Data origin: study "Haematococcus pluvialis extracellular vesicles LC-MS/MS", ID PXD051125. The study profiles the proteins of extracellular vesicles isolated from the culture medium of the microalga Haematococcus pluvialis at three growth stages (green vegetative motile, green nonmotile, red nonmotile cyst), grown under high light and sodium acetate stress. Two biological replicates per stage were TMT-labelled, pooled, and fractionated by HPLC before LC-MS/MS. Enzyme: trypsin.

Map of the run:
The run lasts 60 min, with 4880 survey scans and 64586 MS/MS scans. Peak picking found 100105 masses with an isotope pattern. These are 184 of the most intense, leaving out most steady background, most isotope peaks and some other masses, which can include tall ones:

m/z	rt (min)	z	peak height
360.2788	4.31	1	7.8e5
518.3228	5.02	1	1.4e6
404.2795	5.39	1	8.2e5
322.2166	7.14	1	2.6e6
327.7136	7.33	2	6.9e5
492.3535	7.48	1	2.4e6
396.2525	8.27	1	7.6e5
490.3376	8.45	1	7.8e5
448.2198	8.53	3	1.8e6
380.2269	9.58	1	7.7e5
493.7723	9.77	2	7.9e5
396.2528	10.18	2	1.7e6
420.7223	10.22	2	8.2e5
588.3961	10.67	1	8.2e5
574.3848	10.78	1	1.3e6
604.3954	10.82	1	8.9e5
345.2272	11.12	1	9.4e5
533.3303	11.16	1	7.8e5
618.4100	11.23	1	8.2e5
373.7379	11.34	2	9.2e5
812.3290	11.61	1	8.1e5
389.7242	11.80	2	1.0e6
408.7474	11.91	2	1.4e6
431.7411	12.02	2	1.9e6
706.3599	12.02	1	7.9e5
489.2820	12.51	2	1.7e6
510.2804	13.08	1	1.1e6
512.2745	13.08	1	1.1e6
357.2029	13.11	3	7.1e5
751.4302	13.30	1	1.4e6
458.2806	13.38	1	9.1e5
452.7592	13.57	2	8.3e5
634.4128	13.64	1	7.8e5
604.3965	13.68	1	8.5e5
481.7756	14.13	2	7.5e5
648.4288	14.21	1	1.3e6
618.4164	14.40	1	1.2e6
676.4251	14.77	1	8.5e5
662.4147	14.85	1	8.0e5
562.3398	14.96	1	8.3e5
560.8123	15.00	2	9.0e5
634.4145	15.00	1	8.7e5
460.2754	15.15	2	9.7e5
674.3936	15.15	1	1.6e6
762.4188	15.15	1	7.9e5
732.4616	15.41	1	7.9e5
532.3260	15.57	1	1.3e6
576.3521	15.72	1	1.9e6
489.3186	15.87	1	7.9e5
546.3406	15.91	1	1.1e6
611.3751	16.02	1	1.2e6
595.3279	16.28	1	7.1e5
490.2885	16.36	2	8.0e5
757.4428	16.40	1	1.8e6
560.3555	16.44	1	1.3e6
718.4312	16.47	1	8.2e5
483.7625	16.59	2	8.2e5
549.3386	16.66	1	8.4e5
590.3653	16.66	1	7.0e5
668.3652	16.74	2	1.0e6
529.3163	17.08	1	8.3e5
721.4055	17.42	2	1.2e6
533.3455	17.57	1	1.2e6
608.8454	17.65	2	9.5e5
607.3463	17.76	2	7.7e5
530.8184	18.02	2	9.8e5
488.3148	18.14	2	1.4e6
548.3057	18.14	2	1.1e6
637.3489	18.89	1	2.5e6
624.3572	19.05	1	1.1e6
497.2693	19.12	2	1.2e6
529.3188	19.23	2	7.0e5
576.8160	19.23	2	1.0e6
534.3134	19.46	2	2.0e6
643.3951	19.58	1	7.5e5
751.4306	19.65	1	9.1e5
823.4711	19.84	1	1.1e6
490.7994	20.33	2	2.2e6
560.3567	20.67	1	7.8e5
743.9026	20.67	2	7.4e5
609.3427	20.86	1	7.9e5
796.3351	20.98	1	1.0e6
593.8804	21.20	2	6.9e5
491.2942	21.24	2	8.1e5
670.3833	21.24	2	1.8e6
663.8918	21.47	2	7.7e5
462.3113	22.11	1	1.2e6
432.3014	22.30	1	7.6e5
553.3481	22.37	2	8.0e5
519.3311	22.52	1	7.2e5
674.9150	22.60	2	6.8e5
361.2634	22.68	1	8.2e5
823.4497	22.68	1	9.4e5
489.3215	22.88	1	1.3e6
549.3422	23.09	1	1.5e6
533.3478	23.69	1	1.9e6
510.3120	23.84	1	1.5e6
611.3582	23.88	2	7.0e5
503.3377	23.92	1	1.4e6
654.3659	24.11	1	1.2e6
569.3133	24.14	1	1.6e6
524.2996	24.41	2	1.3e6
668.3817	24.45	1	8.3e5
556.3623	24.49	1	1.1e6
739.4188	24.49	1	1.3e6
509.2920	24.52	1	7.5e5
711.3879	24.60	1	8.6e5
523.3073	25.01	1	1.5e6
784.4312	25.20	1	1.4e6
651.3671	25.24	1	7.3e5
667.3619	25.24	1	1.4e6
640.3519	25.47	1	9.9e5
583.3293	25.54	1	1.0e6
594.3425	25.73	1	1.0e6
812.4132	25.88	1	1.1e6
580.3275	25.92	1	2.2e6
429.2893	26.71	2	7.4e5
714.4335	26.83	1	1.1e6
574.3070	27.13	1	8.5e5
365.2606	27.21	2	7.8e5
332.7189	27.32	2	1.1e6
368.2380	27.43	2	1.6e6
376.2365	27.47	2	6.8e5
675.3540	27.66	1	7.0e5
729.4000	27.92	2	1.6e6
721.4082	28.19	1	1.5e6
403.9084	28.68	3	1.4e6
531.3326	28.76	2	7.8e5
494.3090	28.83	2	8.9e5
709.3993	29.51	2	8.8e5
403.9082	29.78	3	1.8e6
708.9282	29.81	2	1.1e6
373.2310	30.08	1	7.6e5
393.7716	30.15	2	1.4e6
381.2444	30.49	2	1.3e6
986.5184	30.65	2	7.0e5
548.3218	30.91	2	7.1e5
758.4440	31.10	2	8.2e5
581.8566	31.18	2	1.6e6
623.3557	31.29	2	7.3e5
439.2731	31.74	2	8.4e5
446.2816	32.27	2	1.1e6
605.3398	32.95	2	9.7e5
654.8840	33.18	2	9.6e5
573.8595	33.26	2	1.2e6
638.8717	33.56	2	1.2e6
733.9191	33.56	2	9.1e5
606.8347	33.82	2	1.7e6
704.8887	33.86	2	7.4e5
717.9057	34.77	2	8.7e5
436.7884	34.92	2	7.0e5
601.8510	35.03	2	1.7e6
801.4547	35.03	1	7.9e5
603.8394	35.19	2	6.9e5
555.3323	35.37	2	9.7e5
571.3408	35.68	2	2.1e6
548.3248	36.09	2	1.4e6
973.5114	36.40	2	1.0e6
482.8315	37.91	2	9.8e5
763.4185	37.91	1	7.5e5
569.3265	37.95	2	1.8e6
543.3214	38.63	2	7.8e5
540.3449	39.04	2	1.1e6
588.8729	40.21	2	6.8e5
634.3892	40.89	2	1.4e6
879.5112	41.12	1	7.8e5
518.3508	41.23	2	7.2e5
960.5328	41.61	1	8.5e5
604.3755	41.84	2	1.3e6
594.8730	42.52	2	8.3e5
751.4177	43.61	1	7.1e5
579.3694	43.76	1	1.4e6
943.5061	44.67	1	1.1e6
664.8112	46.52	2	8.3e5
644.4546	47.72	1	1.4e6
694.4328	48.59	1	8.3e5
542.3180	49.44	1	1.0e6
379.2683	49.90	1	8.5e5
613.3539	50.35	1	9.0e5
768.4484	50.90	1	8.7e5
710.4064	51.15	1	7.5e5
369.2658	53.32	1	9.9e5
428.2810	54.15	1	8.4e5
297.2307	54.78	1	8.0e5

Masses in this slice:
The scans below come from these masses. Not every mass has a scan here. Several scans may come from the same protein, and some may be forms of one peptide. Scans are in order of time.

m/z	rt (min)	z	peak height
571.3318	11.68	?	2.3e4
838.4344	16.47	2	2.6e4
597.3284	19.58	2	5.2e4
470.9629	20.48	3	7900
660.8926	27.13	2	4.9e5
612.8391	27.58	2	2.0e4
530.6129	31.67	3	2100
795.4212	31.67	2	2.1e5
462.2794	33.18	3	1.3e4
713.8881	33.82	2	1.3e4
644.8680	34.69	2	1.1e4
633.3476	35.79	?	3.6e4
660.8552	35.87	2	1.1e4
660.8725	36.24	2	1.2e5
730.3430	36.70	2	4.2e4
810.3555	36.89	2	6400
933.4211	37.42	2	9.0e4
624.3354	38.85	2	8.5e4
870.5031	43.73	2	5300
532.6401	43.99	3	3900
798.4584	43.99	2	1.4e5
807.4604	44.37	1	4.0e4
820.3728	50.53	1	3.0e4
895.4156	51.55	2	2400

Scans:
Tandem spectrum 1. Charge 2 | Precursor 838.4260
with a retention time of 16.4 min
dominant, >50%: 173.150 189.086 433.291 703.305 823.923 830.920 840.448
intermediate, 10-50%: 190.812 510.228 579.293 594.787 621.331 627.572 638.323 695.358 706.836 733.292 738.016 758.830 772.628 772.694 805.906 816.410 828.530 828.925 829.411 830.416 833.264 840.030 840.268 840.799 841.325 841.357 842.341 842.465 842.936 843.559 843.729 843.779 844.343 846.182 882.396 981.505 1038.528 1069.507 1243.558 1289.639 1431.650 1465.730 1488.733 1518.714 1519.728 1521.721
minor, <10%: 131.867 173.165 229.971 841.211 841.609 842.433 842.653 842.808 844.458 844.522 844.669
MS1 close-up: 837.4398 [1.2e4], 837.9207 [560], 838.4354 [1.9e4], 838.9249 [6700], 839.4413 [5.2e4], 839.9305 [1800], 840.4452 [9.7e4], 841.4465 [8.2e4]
Peptide call: [TMT6plex]-ASSYGSGTESSGK[TMT6plex]
Conf.: 0.90
Interpreted peaks:
433.291  y2
829.411  parent-H2O++
638.323  b4
695.358  b5
981.505  y8
1069.507  b9
1243.558  b11
1038.528  y9

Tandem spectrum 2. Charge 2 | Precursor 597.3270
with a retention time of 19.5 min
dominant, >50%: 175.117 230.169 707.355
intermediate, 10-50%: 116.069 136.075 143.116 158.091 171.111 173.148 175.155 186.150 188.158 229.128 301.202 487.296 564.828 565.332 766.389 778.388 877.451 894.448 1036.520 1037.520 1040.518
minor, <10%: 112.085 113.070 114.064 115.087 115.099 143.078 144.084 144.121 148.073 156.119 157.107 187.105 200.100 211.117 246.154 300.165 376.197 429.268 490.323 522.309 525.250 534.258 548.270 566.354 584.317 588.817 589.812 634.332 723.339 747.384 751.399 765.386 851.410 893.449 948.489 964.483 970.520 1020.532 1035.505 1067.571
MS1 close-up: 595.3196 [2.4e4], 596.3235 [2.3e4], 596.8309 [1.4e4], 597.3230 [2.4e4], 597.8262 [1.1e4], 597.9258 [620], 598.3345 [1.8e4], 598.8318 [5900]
Peptide call: [TMT6plex]-AQYDAVAAR
Conf.: 0.99
Interpreted peaks:
175.117  y1
707.355  b4
230.169  cleaved tag
158.091  y1-NH3
136.075  imm. Y
778.388  b5
487.296  y5
143.116  AV-CO internal
229.128  y2-NH3
877.451  b6
171.111  AV internal
301.202  b1
894.448  y8 iso1
893.449  y8
300.165  y3-NH3
765.386  y7
157.107  y1-H2O
246.154  y2
429.268  b2
584.317  y6-H2O
948.489  b7
112.085  imm. R-NH3
588.817  parent-NH3++
747.384  y7-H2O

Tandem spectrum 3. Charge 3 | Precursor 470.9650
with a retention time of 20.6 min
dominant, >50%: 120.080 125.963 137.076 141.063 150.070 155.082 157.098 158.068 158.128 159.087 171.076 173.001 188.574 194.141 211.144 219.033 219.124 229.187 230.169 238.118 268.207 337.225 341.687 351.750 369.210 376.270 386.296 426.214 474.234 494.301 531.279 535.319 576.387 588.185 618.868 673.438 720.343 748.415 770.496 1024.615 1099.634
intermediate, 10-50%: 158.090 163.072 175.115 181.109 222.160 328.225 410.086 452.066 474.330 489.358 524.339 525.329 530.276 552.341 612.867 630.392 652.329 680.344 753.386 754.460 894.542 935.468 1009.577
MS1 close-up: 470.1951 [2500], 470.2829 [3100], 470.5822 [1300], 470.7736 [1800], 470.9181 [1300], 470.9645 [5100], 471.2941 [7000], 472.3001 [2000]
Peptide call: [TMT6plex]-RPSAPPSLK[TMT6plex]
Conf.: 0.75
Lower-ranked matches: something else [0.25]
Interpreted peaks:
673.438  y4
770.496  y5
230.169  cleaved tag
576.387  y3
337.225  y4++
376.270  y1
552.341  b3-H2O
328.225  y4-H2O++
489.358  y2

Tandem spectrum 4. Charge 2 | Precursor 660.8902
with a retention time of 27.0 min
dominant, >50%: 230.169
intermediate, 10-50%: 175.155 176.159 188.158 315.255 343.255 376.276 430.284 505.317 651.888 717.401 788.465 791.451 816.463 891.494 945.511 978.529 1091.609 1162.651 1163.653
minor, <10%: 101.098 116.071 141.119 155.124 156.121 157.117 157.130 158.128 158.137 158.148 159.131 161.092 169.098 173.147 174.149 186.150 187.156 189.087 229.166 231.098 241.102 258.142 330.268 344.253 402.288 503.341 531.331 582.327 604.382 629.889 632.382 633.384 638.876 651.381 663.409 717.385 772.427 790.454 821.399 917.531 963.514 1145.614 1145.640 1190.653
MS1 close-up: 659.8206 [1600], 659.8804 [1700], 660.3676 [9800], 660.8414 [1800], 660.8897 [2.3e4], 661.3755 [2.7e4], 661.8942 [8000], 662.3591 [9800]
Peptide call: [TMT6plex]-LSTEGVEK[TMT6plex]
Conf.: 0.99
Interpreted peaks:
230.169  cleaved tag
651.888  parent-H2O++
978.529  y7
505.317  y2
816.463  b6
343.255  b1
376.276  y1
945.511  b7
430.284  b2
315.255  a1
891.494  y6
788.465  a6
717.401  b5
790.454  y5
531.331  b3
503.341  a3
402.288  a2
604.382  y3
772.427  y5-H2O

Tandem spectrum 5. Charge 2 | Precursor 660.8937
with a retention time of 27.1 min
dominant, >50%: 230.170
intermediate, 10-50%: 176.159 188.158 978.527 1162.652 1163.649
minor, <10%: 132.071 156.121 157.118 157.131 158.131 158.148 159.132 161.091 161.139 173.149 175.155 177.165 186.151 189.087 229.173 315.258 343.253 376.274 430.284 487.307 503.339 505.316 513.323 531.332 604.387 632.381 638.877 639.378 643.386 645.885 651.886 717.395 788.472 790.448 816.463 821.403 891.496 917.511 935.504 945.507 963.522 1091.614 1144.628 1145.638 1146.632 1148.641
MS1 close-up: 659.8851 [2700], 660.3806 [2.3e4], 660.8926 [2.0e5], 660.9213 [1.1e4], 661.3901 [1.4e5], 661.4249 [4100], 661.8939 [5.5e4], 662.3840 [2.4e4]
The same precursor as scan 4 and at about the same time. The peaks in common include scan 4's b6, b7, y1, y2, y3, y5, y6 and y7.
Peptide call: [TMT6plex]-LSTEGVEK[TMT6plex]
Conf.: 0.99
Interpreted peaks:
230.170  cleaved tag
978.527  y7
651.886  parent-H2O++
343.253  b1
376.274  y1
891.496  y6
790.448  y5
505.316  y2
430.284  b2
816.463  b6
945.507  b7
717.395  b5
315.258  a1
531.332  b3
604.387  y3
788.472  a6
503.339  a3
917.511  a7
513.323  b3-H2O
487.307  y2-H2O

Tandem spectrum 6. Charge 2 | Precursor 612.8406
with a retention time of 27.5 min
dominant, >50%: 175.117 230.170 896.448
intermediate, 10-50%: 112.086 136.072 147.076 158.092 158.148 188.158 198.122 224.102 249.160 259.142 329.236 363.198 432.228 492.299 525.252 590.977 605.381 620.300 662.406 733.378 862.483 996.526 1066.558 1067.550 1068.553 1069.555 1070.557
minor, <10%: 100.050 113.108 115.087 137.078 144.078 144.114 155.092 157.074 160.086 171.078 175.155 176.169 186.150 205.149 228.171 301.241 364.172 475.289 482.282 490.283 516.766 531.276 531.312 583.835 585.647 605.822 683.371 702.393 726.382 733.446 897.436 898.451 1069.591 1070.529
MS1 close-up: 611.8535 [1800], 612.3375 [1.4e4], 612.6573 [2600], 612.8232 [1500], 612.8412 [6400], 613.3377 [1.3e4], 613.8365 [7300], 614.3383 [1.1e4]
Peptide call: [TMT6plex]-VYLGAESTR
Conf.: 0.99
Interpreted peaks:
230.170  cleaved tag
175.117  y1
896.448  y8
605.381  b3
620.300  y6
329.236  b1
733.378  y7
259.142  y2-NH3
112.086  imm. R-NH3
158.092  y1-NH3
662.406  b4
862.483  b6
492.299  b2
363.198  y3
301.241  a1
733.446  b5

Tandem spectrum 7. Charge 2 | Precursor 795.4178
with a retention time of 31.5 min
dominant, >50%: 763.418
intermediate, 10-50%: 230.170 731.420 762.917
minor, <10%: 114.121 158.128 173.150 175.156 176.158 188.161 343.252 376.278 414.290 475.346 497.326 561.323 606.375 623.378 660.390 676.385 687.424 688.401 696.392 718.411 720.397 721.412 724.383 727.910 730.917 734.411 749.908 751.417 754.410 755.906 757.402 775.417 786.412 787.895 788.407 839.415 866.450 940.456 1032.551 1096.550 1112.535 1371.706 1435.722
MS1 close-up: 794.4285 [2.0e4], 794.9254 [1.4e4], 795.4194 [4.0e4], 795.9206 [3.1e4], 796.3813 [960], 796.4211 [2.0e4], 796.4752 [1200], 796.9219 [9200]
Peptide call: [TMT6plex]-LAM[Oxidation]YDEM[Oxidation]VK[TMT6plex]
Conf.: 0.90
Interpreted peaks:
763.418  parent-CH4SO++
230.170  cleaved tag
786.412  parent-H2O++
751.417  y4
839.415  b5
376.278  y1
343.252  b1
775.417  b5-CH4SO
687.424  y4-CH4SO
660.390  b4-CH4SO
696.392  a4
414.290  b2
561.323  b3
497.326  b3-CH4SO
866.450  y5
724.383  b4
475.346  y2

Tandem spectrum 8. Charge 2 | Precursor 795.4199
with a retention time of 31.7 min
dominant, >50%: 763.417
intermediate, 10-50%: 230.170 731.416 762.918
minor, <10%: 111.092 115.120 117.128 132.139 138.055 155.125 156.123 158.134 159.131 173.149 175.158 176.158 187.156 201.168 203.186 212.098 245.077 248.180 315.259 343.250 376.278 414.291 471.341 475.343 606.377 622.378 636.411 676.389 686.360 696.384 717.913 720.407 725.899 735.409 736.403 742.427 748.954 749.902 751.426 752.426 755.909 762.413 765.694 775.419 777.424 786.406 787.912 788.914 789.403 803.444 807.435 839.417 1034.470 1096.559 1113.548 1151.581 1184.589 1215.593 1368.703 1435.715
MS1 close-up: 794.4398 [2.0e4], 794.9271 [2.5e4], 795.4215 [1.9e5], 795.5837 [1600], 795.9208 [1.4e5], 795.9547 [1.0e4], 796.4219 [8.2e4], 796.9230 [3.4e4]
The same precursor as scan 7 and at about the same time. Shared peaks include scan 7's b1, b2, b5, y1, y2 and y4.
Peptide call: [TMT6plex]-LAM[Oxidation]YDEM[Oxidation]VK[TMT6plex]
Conf.: 0.90
Interpreted peaks:
763.417  parent-CH4SO++
230.170  cleaved tag
343.250  b1
414.291  b2
775.419  b5-CH4SO
376.278  y1
839.417  b5
315.259  a1
751.426  y4
786.406  parent-H2O++
622.378  y3
475.343  y2

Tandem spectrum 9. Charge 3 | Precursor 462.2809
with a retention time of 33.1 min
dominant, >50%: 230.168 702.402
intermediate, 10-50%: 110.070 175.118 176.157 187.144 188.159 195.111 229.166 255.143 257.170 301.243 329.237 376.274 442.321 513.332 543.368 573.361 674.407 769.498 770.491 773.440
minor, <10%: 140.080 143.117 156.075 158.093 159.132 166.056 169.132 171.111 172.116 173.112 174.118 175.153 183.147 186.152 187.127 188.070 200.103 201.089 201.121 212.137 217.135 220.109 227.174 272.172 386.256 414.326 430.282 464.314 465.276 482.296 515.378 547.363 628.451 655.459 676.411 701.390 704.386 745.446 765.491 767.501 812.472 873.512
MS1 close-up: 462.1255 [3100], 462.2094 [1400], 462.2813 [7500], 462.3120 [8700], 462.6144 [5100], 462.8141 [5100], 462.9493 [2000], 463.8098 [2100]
Peptide call: [TMT6plex]-VLMEAVHK[TMT6plex]
Conf.: 0.99
Interpreted peaks:
230.168  cleaved tag
702.402  b4
442.321  b2
573.361  b3
513.332  y2
376.274  y1
110.070  imm. H
329.237  b1
773.440  b5
674.407  a4
257.170  y2++
301.243  a1
745.446  a5
414.326  a2
812.472  y5

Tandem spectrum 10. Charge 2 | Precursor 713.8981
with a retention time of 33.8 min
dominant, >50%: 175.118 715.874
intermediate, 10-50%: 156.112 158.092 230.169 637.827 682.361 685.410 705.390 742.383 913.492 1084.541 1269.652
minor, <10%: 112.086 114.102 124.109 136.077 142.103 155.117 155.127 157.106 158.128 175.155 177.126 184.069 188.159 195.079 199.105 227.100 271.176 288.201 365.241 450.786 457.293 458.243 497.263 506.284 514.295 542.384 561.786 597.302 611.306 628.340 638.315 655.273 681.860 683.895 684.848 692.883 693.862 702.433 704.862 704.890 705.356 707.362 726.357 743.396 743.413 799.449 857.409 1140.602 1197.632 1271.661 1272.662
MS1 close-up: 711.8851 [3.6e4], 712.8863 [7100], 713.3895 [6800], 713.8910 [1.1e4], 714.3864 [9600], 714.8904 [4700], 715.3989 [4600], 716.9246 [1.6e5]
Peptide call: [TMT6plex]-LNLDNNPELR
Conf.: 0.99
Interpreted peaks:
175.118  y1
230.169  cleaved tag
742.383  y6
913.492  b6
685.410  b4
158.092  y1-NH3
1084.541  y9
705.390  parent-NH3++
799.449  b5
288.201  y2
271.176  y2-NH3
514.295  y4
704.890  parent-H2O++
611.306  y5-NH3
112.086  imm. R-NH3
542.384  a3
628.340  y5
857.409  y7
497.263  y4-NH3
457.293  b2

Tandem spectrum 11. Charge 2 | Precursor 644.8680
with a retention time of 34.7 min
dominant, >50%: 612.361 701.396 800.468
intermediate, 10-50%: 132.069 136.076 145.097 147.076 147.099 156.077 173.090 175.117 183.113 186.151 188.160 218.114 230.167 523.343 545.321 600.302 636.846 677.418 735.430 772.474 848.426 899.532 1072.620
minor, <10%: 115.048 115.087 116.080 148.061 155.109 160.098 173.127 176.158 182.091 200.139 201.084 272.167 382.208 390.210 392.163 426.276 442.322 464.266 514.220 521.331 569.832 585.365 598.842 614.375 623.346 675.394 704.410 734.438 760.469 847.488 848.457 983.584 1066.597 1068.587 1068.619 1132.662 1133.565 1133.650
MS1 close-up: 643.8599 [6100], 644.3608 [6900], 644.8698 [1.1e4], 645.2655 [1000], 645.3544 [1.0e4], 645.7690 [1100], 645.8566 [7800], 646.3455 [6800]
Peptide call: [TMT6plex]-TVDVGVVTAAQ
Conf.: 0.99
Interpreted peaks:
701.396  b5
800.468  b6
147.076  y1
899.532  b7
545.321  b3
218.114  y2
230.167  cleaved tag
772.474  a6
201.084  y2-NH3

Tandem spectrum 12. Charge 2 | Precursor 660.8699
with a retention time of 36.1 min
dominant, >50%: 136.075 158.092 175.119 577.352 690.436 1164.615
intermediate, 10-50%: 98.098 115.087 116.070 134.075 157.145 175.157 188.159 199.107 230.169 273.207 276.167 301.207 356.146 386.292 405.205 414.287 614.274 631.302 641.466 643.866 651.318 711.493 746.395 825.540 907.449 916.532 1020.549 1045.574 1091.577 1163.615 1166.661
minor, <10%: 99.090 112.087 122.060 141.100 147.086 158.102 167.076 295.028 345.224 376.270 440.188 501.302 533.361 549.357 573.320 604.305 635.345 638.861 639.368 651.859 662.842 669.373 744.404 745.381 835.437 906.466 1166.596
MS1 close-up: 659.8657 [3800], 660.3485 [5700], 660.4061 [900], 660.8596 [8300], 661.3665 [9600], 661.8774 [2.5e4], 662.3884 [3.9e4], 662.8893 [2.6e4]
Peptide call: [TMT6plex]-ALYLPEETR
Conf.: 0.99
Interpreted peaks:
175.119  y1
690.436  b4
136.075  imm. Y
158.092  y1-NH3
577.352  b3
1045.574  b7
631.302  y5
907.449  y7
276.167  y2
230.169  cleaved tag
614.274  y5-NH3
301.207  b1
414.287  b2
356.146  PEE internal
386.292  a2
916.532  b6
405.205  y3
273.207  a1
651.859  parent-H2O++
549.357  a3
112.087  imm. R-NH3

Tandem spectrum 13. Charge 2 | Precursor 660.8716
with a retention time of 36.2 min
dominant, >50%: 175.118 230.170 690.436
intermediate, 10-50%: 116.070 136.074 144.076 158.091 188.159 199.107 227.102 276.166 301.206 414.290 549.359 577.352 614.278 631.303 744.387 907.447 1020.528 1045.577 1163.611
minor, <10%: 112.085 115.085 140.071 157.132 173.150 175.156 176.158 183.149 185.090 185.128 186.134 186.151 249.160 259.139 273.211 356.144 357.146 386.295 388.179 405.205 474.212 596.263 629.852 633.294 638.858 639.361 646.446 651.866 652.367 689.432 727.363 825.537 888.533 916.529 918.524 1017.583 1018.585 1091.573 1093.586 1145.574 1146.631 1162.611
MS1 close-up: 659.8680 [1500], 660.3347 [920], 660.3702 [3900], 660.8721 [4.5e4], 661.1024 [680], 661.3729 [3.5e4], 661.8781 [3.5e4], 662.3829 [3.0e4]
The same precursor as scan 12 and at about the same time. Shared peaks include scan 12's b4, b6, b7, y1, y2, y3, y5 and y7.
Peptide call: [TMT6plex]-ALYLPEETR
Conf.: 0.99
Interpreted peaks:
175.118  y1
230.170  cleaved tag
690.436  b4
577.352  b3
158.091  y1-NH3
631.303  y5
136.074  imm. Y
276.166  y2
614.278  y5-NH3
907.447  y7
199.107  PE-CO internal
414.290  b2
1045.577  b7
227.102  PE internal
1020.528  y8
549.359  a3
744.387  y6
301.206  b1
916.529  b6
405.205  y3
259.139  y2-NH3
273.211  a1
727.363  y6-NH3
356.144  PEE internal
652.367  parent-H2O++ iso1
651.866  parent-H2O++
386.295  a2
888.533  a6
112.085  imm. R-NH3
1146.631  b8
1018.585  a7 iso1
1017.583  a7
388.179  y3-NH3

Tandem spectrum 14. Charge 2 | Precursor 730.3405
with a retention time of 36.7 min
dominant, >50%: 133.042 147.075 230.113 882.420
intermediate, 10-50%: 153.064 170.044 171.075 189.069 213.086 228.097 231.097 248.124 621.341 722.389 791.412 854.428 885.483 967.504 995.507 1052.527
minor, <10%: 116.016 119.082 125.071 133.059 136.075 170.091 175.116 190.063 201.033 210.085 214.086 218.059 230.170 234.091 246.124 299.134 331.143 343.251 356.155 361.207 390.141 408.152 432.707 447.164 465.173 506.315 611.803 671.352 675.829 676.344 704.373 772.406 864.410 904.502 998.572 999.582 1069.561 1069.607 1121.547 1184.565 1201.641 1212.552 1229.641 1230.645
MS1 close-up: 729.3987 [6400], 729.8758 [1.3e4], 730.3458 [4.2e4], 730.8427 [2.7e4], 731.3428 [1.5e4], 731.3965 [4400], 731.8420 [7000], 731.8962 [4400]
Peptide call: [TMT6plex]-IYDTC[Carbamidomethyl]IGC[Carbamidomethyl]TQ
Conf.: 0.99
Interpreted peaks:
147.075  y1
882.420  b5
133.042  imm. C(cam)
230.113  y2-H2O
1052.527  b7
248.124  y2
995.507  b6
621.341  b3
722.389  b4
231.097  y2-NH3
854.428  a5
967.504  a6
230.170  cleaved tag
1212.552  b8
218.059  GC[Carbamidomethyl] internal
408.152  y3
465.173  y4
506.315  b2
704.373  b4-H2O
1184.565  a8
343.251  b1
190.063  GC[Carbamidomethyl]-CO internal
390.141  y3-H2O
136.075  imm. Y
447.164  y4-H2O
331.143  C[Carbamidomethyl]IG internal
864.410  b5-H2O

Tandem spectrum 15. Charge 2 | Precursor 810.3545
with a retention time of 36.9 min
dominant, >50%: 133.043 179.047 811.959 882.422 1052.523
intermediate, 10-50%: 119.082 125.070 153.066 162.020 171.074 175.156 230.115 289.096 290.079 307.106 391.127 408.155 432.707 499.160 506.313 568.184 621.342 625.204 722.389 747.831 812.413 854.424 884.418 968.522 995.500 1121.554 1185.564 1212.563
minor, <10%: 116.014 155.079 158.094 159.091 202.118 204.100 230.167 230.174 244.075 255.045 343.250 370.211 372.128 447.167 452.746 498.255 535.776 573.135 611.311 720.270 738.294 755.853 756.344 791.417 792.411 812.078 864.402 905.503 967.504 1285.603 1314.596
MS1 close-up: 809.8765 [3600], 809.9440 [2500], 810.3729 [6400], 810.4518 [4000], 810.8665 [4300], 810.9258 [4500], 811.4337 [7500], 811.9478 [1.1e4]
Compared with scan 14, the neutral mass is about 160.03 Da heavier. The peaks in common include that scan's b1, b2, b3, b4, b5, b6, b7 and b8. Moved by the same mass: that scan's y1 to 307.106 (y2 here), y2 to 408.155 (y3 here), y3 to 568.184 (y4 here), y4 to 625.204 (y5 here).
Peptide call: [TMT6plex]-IYDTC[Carbamidomethyl]IGC[Carbamidomethyl]TQC[Carbamidomethyl]
Conf.: 0.99
Interpreted peaks:
179.047  y1
133.043  imm. C(cam)
882.422  b5
1052.523  b7
995.500  b6
722.389  b4
621.342  b3
307.106  y2
1212.563  b8
854.424  a5
290.079  y2-NH3
391.127  y3-NH3
289.096  y2-H2O
408.155  y3
230.115  TQ internal
506.313  b2
568.184  y4
625.204  y5
230.167  cleaved tag
343.250  b1
447.167  GC[Carbamidomethyl]TQ internal
202.118  TQ-CO internal
967.504  a6
720.270  y6-H2O
864.402  b5-H2O
738.294  y6

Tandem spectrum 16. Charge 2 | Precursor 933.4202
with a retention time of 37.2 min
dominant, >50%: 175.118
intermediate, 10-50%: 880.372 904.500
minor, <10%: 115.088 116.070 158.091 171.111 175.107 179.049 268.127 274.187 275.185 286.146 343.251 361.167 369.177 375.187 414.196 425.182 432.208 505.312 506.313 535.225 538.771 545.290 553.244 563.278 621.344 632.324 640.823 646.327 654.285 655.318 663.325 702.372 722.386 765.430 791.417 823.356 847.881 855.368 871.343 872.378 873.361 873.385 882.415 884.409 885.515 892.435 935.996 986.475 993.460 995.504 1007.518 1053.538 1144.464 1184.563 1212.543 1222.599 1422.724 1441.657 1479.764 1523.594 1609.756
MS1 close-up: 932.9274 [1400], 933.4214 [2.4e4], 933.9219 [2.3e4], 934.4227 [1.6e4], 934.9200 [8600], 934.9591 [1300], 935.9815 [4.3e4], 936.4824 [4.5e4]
Compared with scan 15, this peptide measures about 246.13 Da heavier. Recurring here: that scan's b1, b2, b3, b4, b5, b6 and b8. Moved by the same mass: scan 15's y1 to 425.182 (y3 here), y2 to 553.244 (y4 here), y3 to 654.285 (y5 here), y5 to 871.343 (y7 here).
Peptide call: [TMT6plex]-IYDTC[Carbamidomethyl]IGC[Carbamidomethyl]TQC[Trioxidation]VR
Conf.: 0.90
Interpreted peaks:
175.118  y1
158.091  y1-NH3
274.187  y2
995.504  b6
621.344  b3
506.313  b2
871.343  y7
654.285  y5
882.415  b5
425.182  y3
722.386  b4
1441.657  b10
171.111  IG internal
343.251  b1
535.225  y4-H2O
1212.543  b8
553.244  y4
1184.563  a8
1144.464  y9
1523.594  y12

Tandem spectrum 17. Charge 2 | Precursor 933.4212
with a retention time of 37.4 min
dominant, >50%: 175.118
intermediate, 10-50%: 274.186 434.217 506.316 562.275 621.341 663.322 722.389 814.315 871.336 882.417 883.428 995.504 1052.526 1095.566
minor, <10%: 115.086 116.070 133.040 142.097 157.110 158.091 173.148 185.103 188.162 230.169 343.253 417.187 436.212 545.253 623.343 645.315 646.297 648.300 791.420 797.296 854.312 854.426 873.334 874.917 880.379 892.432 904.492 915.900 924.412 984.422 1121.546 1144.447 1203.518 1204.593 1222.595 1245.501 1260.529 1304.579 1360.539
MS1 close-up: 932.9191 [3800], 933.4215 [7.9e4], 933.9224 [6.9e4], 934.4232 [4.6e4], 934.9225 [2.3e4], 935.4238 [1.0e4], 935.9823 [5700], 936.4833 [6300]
Same precursor as scan 16 and at about the same time. A modification may sit on another residue here, which would move the fragments between the two sites. Recurring here: that scan's b3, b4, b5, b6, y1, y2, y7 and y9.
Peptide call: [TMT6plex]-IYDTC[Carbamidomethyl]IGC[Trioxidation]TQC[Carbamidomethyl]VR
Conf.: 0.90
Interpreted peaks:
175.118  y1
663.322  y5
562.275  y4
434.217  y3
995.504  b6
621.341  b3
506.316  b2
882.417  b5
722.389  b4
871.336  y7
814.315  y6
274.186  y2
1052.526  b7
924.412  parent-H2O++
343.253  b1
984.422  y8
230.169  cleaved tag
158.091  y1-NH3
545.253  y4-NH3
1203.518  b8
1144.447  y9
646.297  y5-NH3
645.315  y5-H2O
854.426  a5
157.110  y1-H2O
1245.501  y10
797.296  y6-NH3
854.312  y7-NH3
417.187  y3-NH3

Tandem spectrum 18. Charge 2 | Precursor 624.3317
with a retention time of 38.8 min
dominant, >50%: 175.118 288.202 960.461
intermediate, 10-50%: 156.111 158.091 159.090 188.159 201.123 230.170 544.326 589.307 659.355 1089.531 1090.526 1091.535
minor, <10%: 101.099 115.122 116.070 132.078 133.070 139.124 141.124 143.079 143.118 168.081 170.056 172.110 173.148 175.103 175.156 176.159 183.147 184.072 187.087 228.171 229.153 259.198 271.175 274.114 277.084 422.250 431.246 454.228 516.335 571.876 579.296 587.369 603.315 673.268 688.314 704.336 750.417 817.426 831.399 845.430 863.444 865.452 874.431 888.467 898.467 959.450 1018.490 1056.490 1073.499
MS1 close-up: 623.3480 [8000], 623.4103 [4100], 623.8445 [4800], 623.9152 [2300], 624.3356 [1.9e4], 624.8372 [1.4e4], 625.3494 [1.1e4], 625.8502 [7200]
Peptide call: [TMT6plex]-GSGIDWDLR
Conf.: 0.99
Interpreted peaks:
175.118  y1
288.202  y2
960.461  b7
659.355  b5
159.090  imm. W
589.307  y4
158.091  y1-NH3
544.326  b4
230.170  cleaved tag
845.430  b6
431.246  b3
516.335  a4
704.336  y5
271.175  y2-NH3
874.431  y7
817.426  y6
259.198  a1

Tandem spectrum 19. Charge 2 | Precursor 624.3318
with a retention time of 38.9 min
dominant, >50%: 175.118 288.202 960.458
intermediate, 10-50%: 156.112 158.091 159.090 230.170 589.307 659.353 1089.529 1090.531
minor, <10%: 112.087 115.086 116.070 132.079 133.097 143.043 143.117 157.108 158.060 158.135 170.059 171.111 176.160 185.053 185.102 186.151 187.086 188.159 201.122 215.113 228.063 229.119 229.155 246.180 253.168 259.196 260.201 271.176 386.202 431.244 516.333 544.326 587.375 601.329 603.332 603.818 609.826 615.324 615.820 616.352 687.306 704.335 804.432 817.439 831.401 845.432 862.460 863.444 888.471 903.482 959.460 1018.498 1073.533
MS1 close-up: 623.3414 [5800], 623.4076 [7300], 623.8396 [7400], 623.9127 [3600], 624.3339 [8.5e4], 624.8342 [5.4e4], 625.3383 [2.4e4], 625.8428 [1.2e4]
The same precursor as scan 18 and at about the same time. The peaks in common include scan 18's b4, b5, b6, b7, y1, y2, y4 and y5.
Peptide call: [TMT6plex]-GSGIDWDLR
Conf.: 0.99
Interpreted peaks:
175.118  y1
960.458  b7
288.202  y2
659.353  b5
159.090  imm. W
589.307  y4
158.091  y1-NH3
230.170  cleaved tag
201.122  ID-CO internal
271.176  y2-NH3
157.108  y1-H2O
431.244  b3
1073.533  b8
544.326  b4
845.432  b6
615.820  parent-NH3++
386.202  y3-NH3
615.324  parent-H2O++
143.117  GI-CO internal
817.439  a6
516.333  a4
704.335  y5
171.111  GI internal
687.306  y5-NH3
112.087  imm. R-NH3
229.119  ID internal
259.196  a1

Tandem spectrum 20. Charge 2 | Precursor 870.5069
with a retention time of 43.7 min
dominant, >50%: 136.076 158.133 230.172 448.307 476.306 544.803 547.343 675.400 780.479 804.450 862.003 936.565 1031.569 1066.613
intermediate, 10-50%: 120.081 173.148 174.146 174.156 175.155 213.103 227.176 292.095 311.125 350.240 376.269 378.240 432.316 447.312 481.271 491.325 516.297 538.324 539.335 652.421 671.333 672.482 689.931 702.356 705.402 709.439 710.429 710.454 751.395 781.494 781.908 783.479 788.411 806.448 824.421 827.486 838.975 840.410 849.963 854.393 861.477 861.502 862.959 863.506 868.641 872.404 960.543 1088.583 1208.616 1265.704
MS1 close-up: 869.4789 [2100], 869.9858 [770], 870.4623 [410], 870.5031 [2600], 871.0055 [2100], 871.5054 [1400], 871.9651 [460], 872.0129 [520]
Peptide call: [TMT6plex]-FVAQEGVAGLYK[TMT6plex]
Conf.: 0.99
Interpreted peaks:
547.343  b3
448.307  a2
862.003  parent-NH3++
936.565  y7
675.400  b4
780.479  y5
230.172  cleaved tag
1031.569  b8
136.076  imm. Y
804.450  b5
476.306  b2
539.335  y2
960.543  b7
861.502  parent-H2O++
376.269  y1
1088.583  b9
861.477  b6
652.421  y3
120.081  imm. F
709.439  y4

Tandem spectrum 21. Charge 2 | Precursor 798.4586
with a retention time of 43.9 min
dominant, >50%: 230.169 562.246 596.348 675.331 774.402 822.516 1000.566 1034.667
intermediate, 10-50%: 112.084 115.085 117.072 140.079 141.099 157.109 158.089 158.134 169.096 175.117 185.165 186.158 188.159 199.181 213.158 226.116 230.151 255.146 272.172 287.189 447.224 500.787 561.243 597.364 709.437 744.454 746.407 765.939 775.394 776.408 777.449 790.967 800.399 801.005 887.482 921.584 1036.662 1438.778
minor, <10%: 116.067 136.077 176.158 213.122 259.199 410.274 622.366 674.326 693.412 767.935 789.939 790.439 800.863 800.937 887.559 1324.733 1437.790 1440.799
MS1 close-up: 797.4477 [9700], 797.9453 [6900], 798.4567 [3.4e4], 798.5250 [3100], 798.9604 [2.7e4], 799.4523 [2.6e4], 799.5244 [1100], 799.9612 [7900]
Peptide call: [TMT6plex]-GC[Carbamidomethyl]DLVIIPAGVPR
Conf.: 0.99
Interpreted peaks:
562.246  b3
596.348  y6
774.402  b5
1000.566  b7
822.516  y8
1034.667  y10
675.331  b4
230.169  cleaved tag
272.172  y2
175.117  y1
887.482  b6
255.146  y2-NH3
169.096  PA internal
921.584  y9
158.089  y1-NH3
226.116  PAG internal
447.224  b2
709.437  y7
213.158  LV internal
746.407  a5
287.189  b1
157.109  y1-H2O
185.165  LV-CO internal
259.199  a1
790.439  parent-NH3++ iso1
1324.733  b11
789.939  parent-NH3++

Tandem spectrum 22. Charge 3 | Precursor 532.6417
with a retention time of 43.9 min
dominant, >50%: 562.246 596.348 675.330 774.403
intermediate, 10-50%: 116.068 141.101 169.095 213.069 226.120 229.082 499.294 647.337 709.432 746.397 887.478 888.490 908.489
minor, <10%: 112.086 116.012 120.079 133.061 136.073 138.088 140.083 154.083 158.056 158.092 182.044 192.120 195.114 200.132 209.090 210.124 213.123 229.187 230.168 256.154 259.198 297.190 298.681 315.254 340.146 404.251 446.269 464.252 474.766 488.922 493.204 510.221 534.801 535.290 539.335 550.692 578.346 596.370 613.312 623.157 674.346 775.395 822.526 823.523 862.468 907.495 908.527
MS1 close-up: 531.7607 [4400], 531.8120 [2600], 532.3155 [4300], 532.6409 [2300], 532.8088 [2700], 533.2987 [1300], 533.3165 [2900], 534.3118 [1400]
The same neutral mass as scan 21, at another charge and at about the same time. The peaks in common include that scan's b3, b4, b5, b6, y6, y7 and y8.
Peptide call: [TMT6plex]-GC[Carbamidomethyl]DLVIIPAGVPR
Conf.: 0.99
Interpreted peaks:
596.348  y6
774.403  b5
675.330  b4
562.246  b3
169.095  PA internal
887.478  b6
709.432  y7
226.120  PAG internal
499.294  y5
141.101  PA-CO internal
647.337  a4
230.168  cleaved tag
158.092  y1-NH3
822.526  y8
112.086  imm. R-NH3
298.681  y6++
259.198  a1

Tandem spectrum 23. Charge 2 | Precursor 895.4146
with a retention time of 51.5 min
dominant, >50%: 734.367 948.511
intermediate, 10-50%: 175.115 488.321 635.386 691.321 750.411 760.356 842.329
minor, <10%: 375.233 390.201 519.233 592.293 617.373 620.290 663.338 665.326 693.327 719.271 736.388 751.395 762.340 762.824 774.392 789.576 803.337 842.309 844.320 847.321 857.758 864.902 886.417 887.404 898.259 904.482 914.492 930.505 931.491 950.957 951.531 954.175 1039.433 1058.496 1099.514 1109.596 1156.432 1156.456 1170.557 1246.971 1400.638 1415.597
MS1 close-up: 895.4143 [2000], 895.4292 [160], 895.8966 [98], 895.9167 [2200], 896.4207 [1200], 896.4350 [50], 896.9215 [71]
Peptide call: [TMT6plex]-C[Carbamidomethyl]ETAC[Trioxidation]PTDFLSIR
Conf.: 0.90
Interpreted peaks:
948.511  y8
635.386  y5
691.321  b4
488.321  y4
842.329  b5
750.411  y6
1099.514  y9
931.491  y8-NH3
617.373  y5-H2O
620.290  b3
592.293  a3
1415.597  b10
390.201  b1
375.233  y3
1170.557  y10
930.505  y8-H2O
886.417  parent-H2O++
1400.638  y12

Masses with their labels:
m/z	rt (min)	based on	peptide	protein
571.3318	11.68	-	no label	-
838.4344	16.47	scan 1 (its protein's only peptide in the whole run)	[TMT6plex]-ASSYGSGTESSGK[TMT6plex]	Hypoxanthine phosphoribosyltransferase (A0A699Z7L4) (rests on one peptide)
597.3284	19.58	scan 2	[TMT6plex]-AQYDAVAAR	-
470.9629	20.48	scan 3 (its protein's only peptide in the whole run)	[TMT6plex]-RPSAPPSLK[TMT6plex] (uncertain)	Uncharacterized protein (A0A6A0A288), if the peptide is right (rests on one peptide)
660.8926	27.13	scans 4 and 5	[TMT6plex]-LSTEGVEK[TMT6plex]	Malate dehydrogenase (A0A699Y9B5)
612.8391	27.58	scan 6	[TMT6plex]-VYLGAESTR	psaC
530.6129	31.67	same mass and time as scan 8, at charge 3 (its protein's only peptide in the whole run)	[TMT6plex]-LAM[Oxidation]YDEM[Oxidation]VK[TMT6plex]	Uncharacterized protein (A0A699YV71) (rests on one peptide)
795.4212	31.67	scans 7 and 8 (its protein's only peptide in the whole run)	[TMT6plex]-LAM[Oxidation]YDEM[Oxidation]VK[TMT6plex]	Uncharacterized protein (A0A699YV71) (rests on one peptide)
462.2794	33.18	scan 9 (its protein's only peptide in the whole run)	[TMT6plex]-VLMEAVHK[TMT6plex]	Ribosomal protein L19 (A0A699ZHC1) (rests on one peptide)
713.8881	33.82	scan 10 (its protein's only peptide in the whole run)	[TMT6plex]-LNLDNNPELR	Uncharacterized protein (A0A699ZIR0) (rests on one peptide)
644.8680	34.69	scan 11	[TMT6plex]-TVDVGVVTAAQ	NADH:ubiquinone oxidoreductase 49 kDa subunit (A0A699YQR2)
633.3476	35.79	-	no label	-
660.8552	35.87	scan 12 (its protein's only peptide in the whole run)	[TMT6plex]-ALYLPEETR	Molybdate-anion transporter (A0A699ZS48) (rests on one peptide)
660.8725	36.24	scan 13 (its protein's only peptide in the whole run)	[TMT6plex]-ALYLPEETR	Molybdate-anion transporter (A0A699ZS48) (rests on one peptide)
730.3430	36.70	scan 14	[TMT6plex]-IYDTC[Carbamidomethyl]IGC[Carbamidomethyl]TQ	psaC
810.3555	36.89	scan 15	[TMT6plex]-IYDTC[Carbamidomethyl]IGC[Carbamidomethyl]TQC[Carbamidomethyl]	psaC
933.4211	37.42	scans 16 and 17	[TMT6plex]-IYDTC[Carbamidomethyl]IGC[Trioxidation]TQC[Carbamidomethyl]VR	psaC
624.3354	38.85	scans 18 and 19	[TMT6plex]-GSGIDWDLR	NADH:ubiquinone oxidoreductase 49 kDa subunit (A0A699YQR2)
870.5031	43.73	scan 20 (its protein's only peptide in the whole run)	[TMT6plex]-FVAQEGVAGLYK[TMT6plex]	Mitochondrial phosphate carrier 1 (A0A699Z642) (rests on one peptide)
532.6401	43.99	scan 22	[TMT6plex]-GC[Carbamidomethyl]DLVIIPAGVPR	Malate dehydrogenase (A0A699Y9B5)
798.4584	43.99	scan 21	[TMT6plex]-GC[Carbamidomethyl]DLVIIPAGVPR	Malate dehydrogenase (A0A699Y9B5)
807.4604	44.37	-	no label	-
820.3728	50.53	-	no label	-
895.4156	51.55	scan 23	[TMT6plex]-C[Carbamidomethyl]ETAC[Trioxidation]PTDFLSIR	psaC

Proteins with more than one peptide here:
- Scans 4, 5, 21 and 22: 2 peptides of Malate dehydrogenase (HaLaN_00470, A0A699Y9B5, Haematococcus lacustris). These scans cover residues 92-104 and 293-300 of its 336 residues.
- Scans 6, 14, 15, 16, 17 and 23: 5 peptides of Photosystem I iron-sulfur center (psaC, A0A0S2ICM7, Haematococcus lacustris). These scans cover residues 7-19 and 54-75 of its 81 residues.
- Scans 11, 18 and 19: 2 peptides of NADH:ubiquinone oxidoreductase 49 kDa subunit (HaLaN_04353, A0A699YQR2, Haematococcus lacustris). These scans cover residues 388-398 and 411-419 of its 495 residues.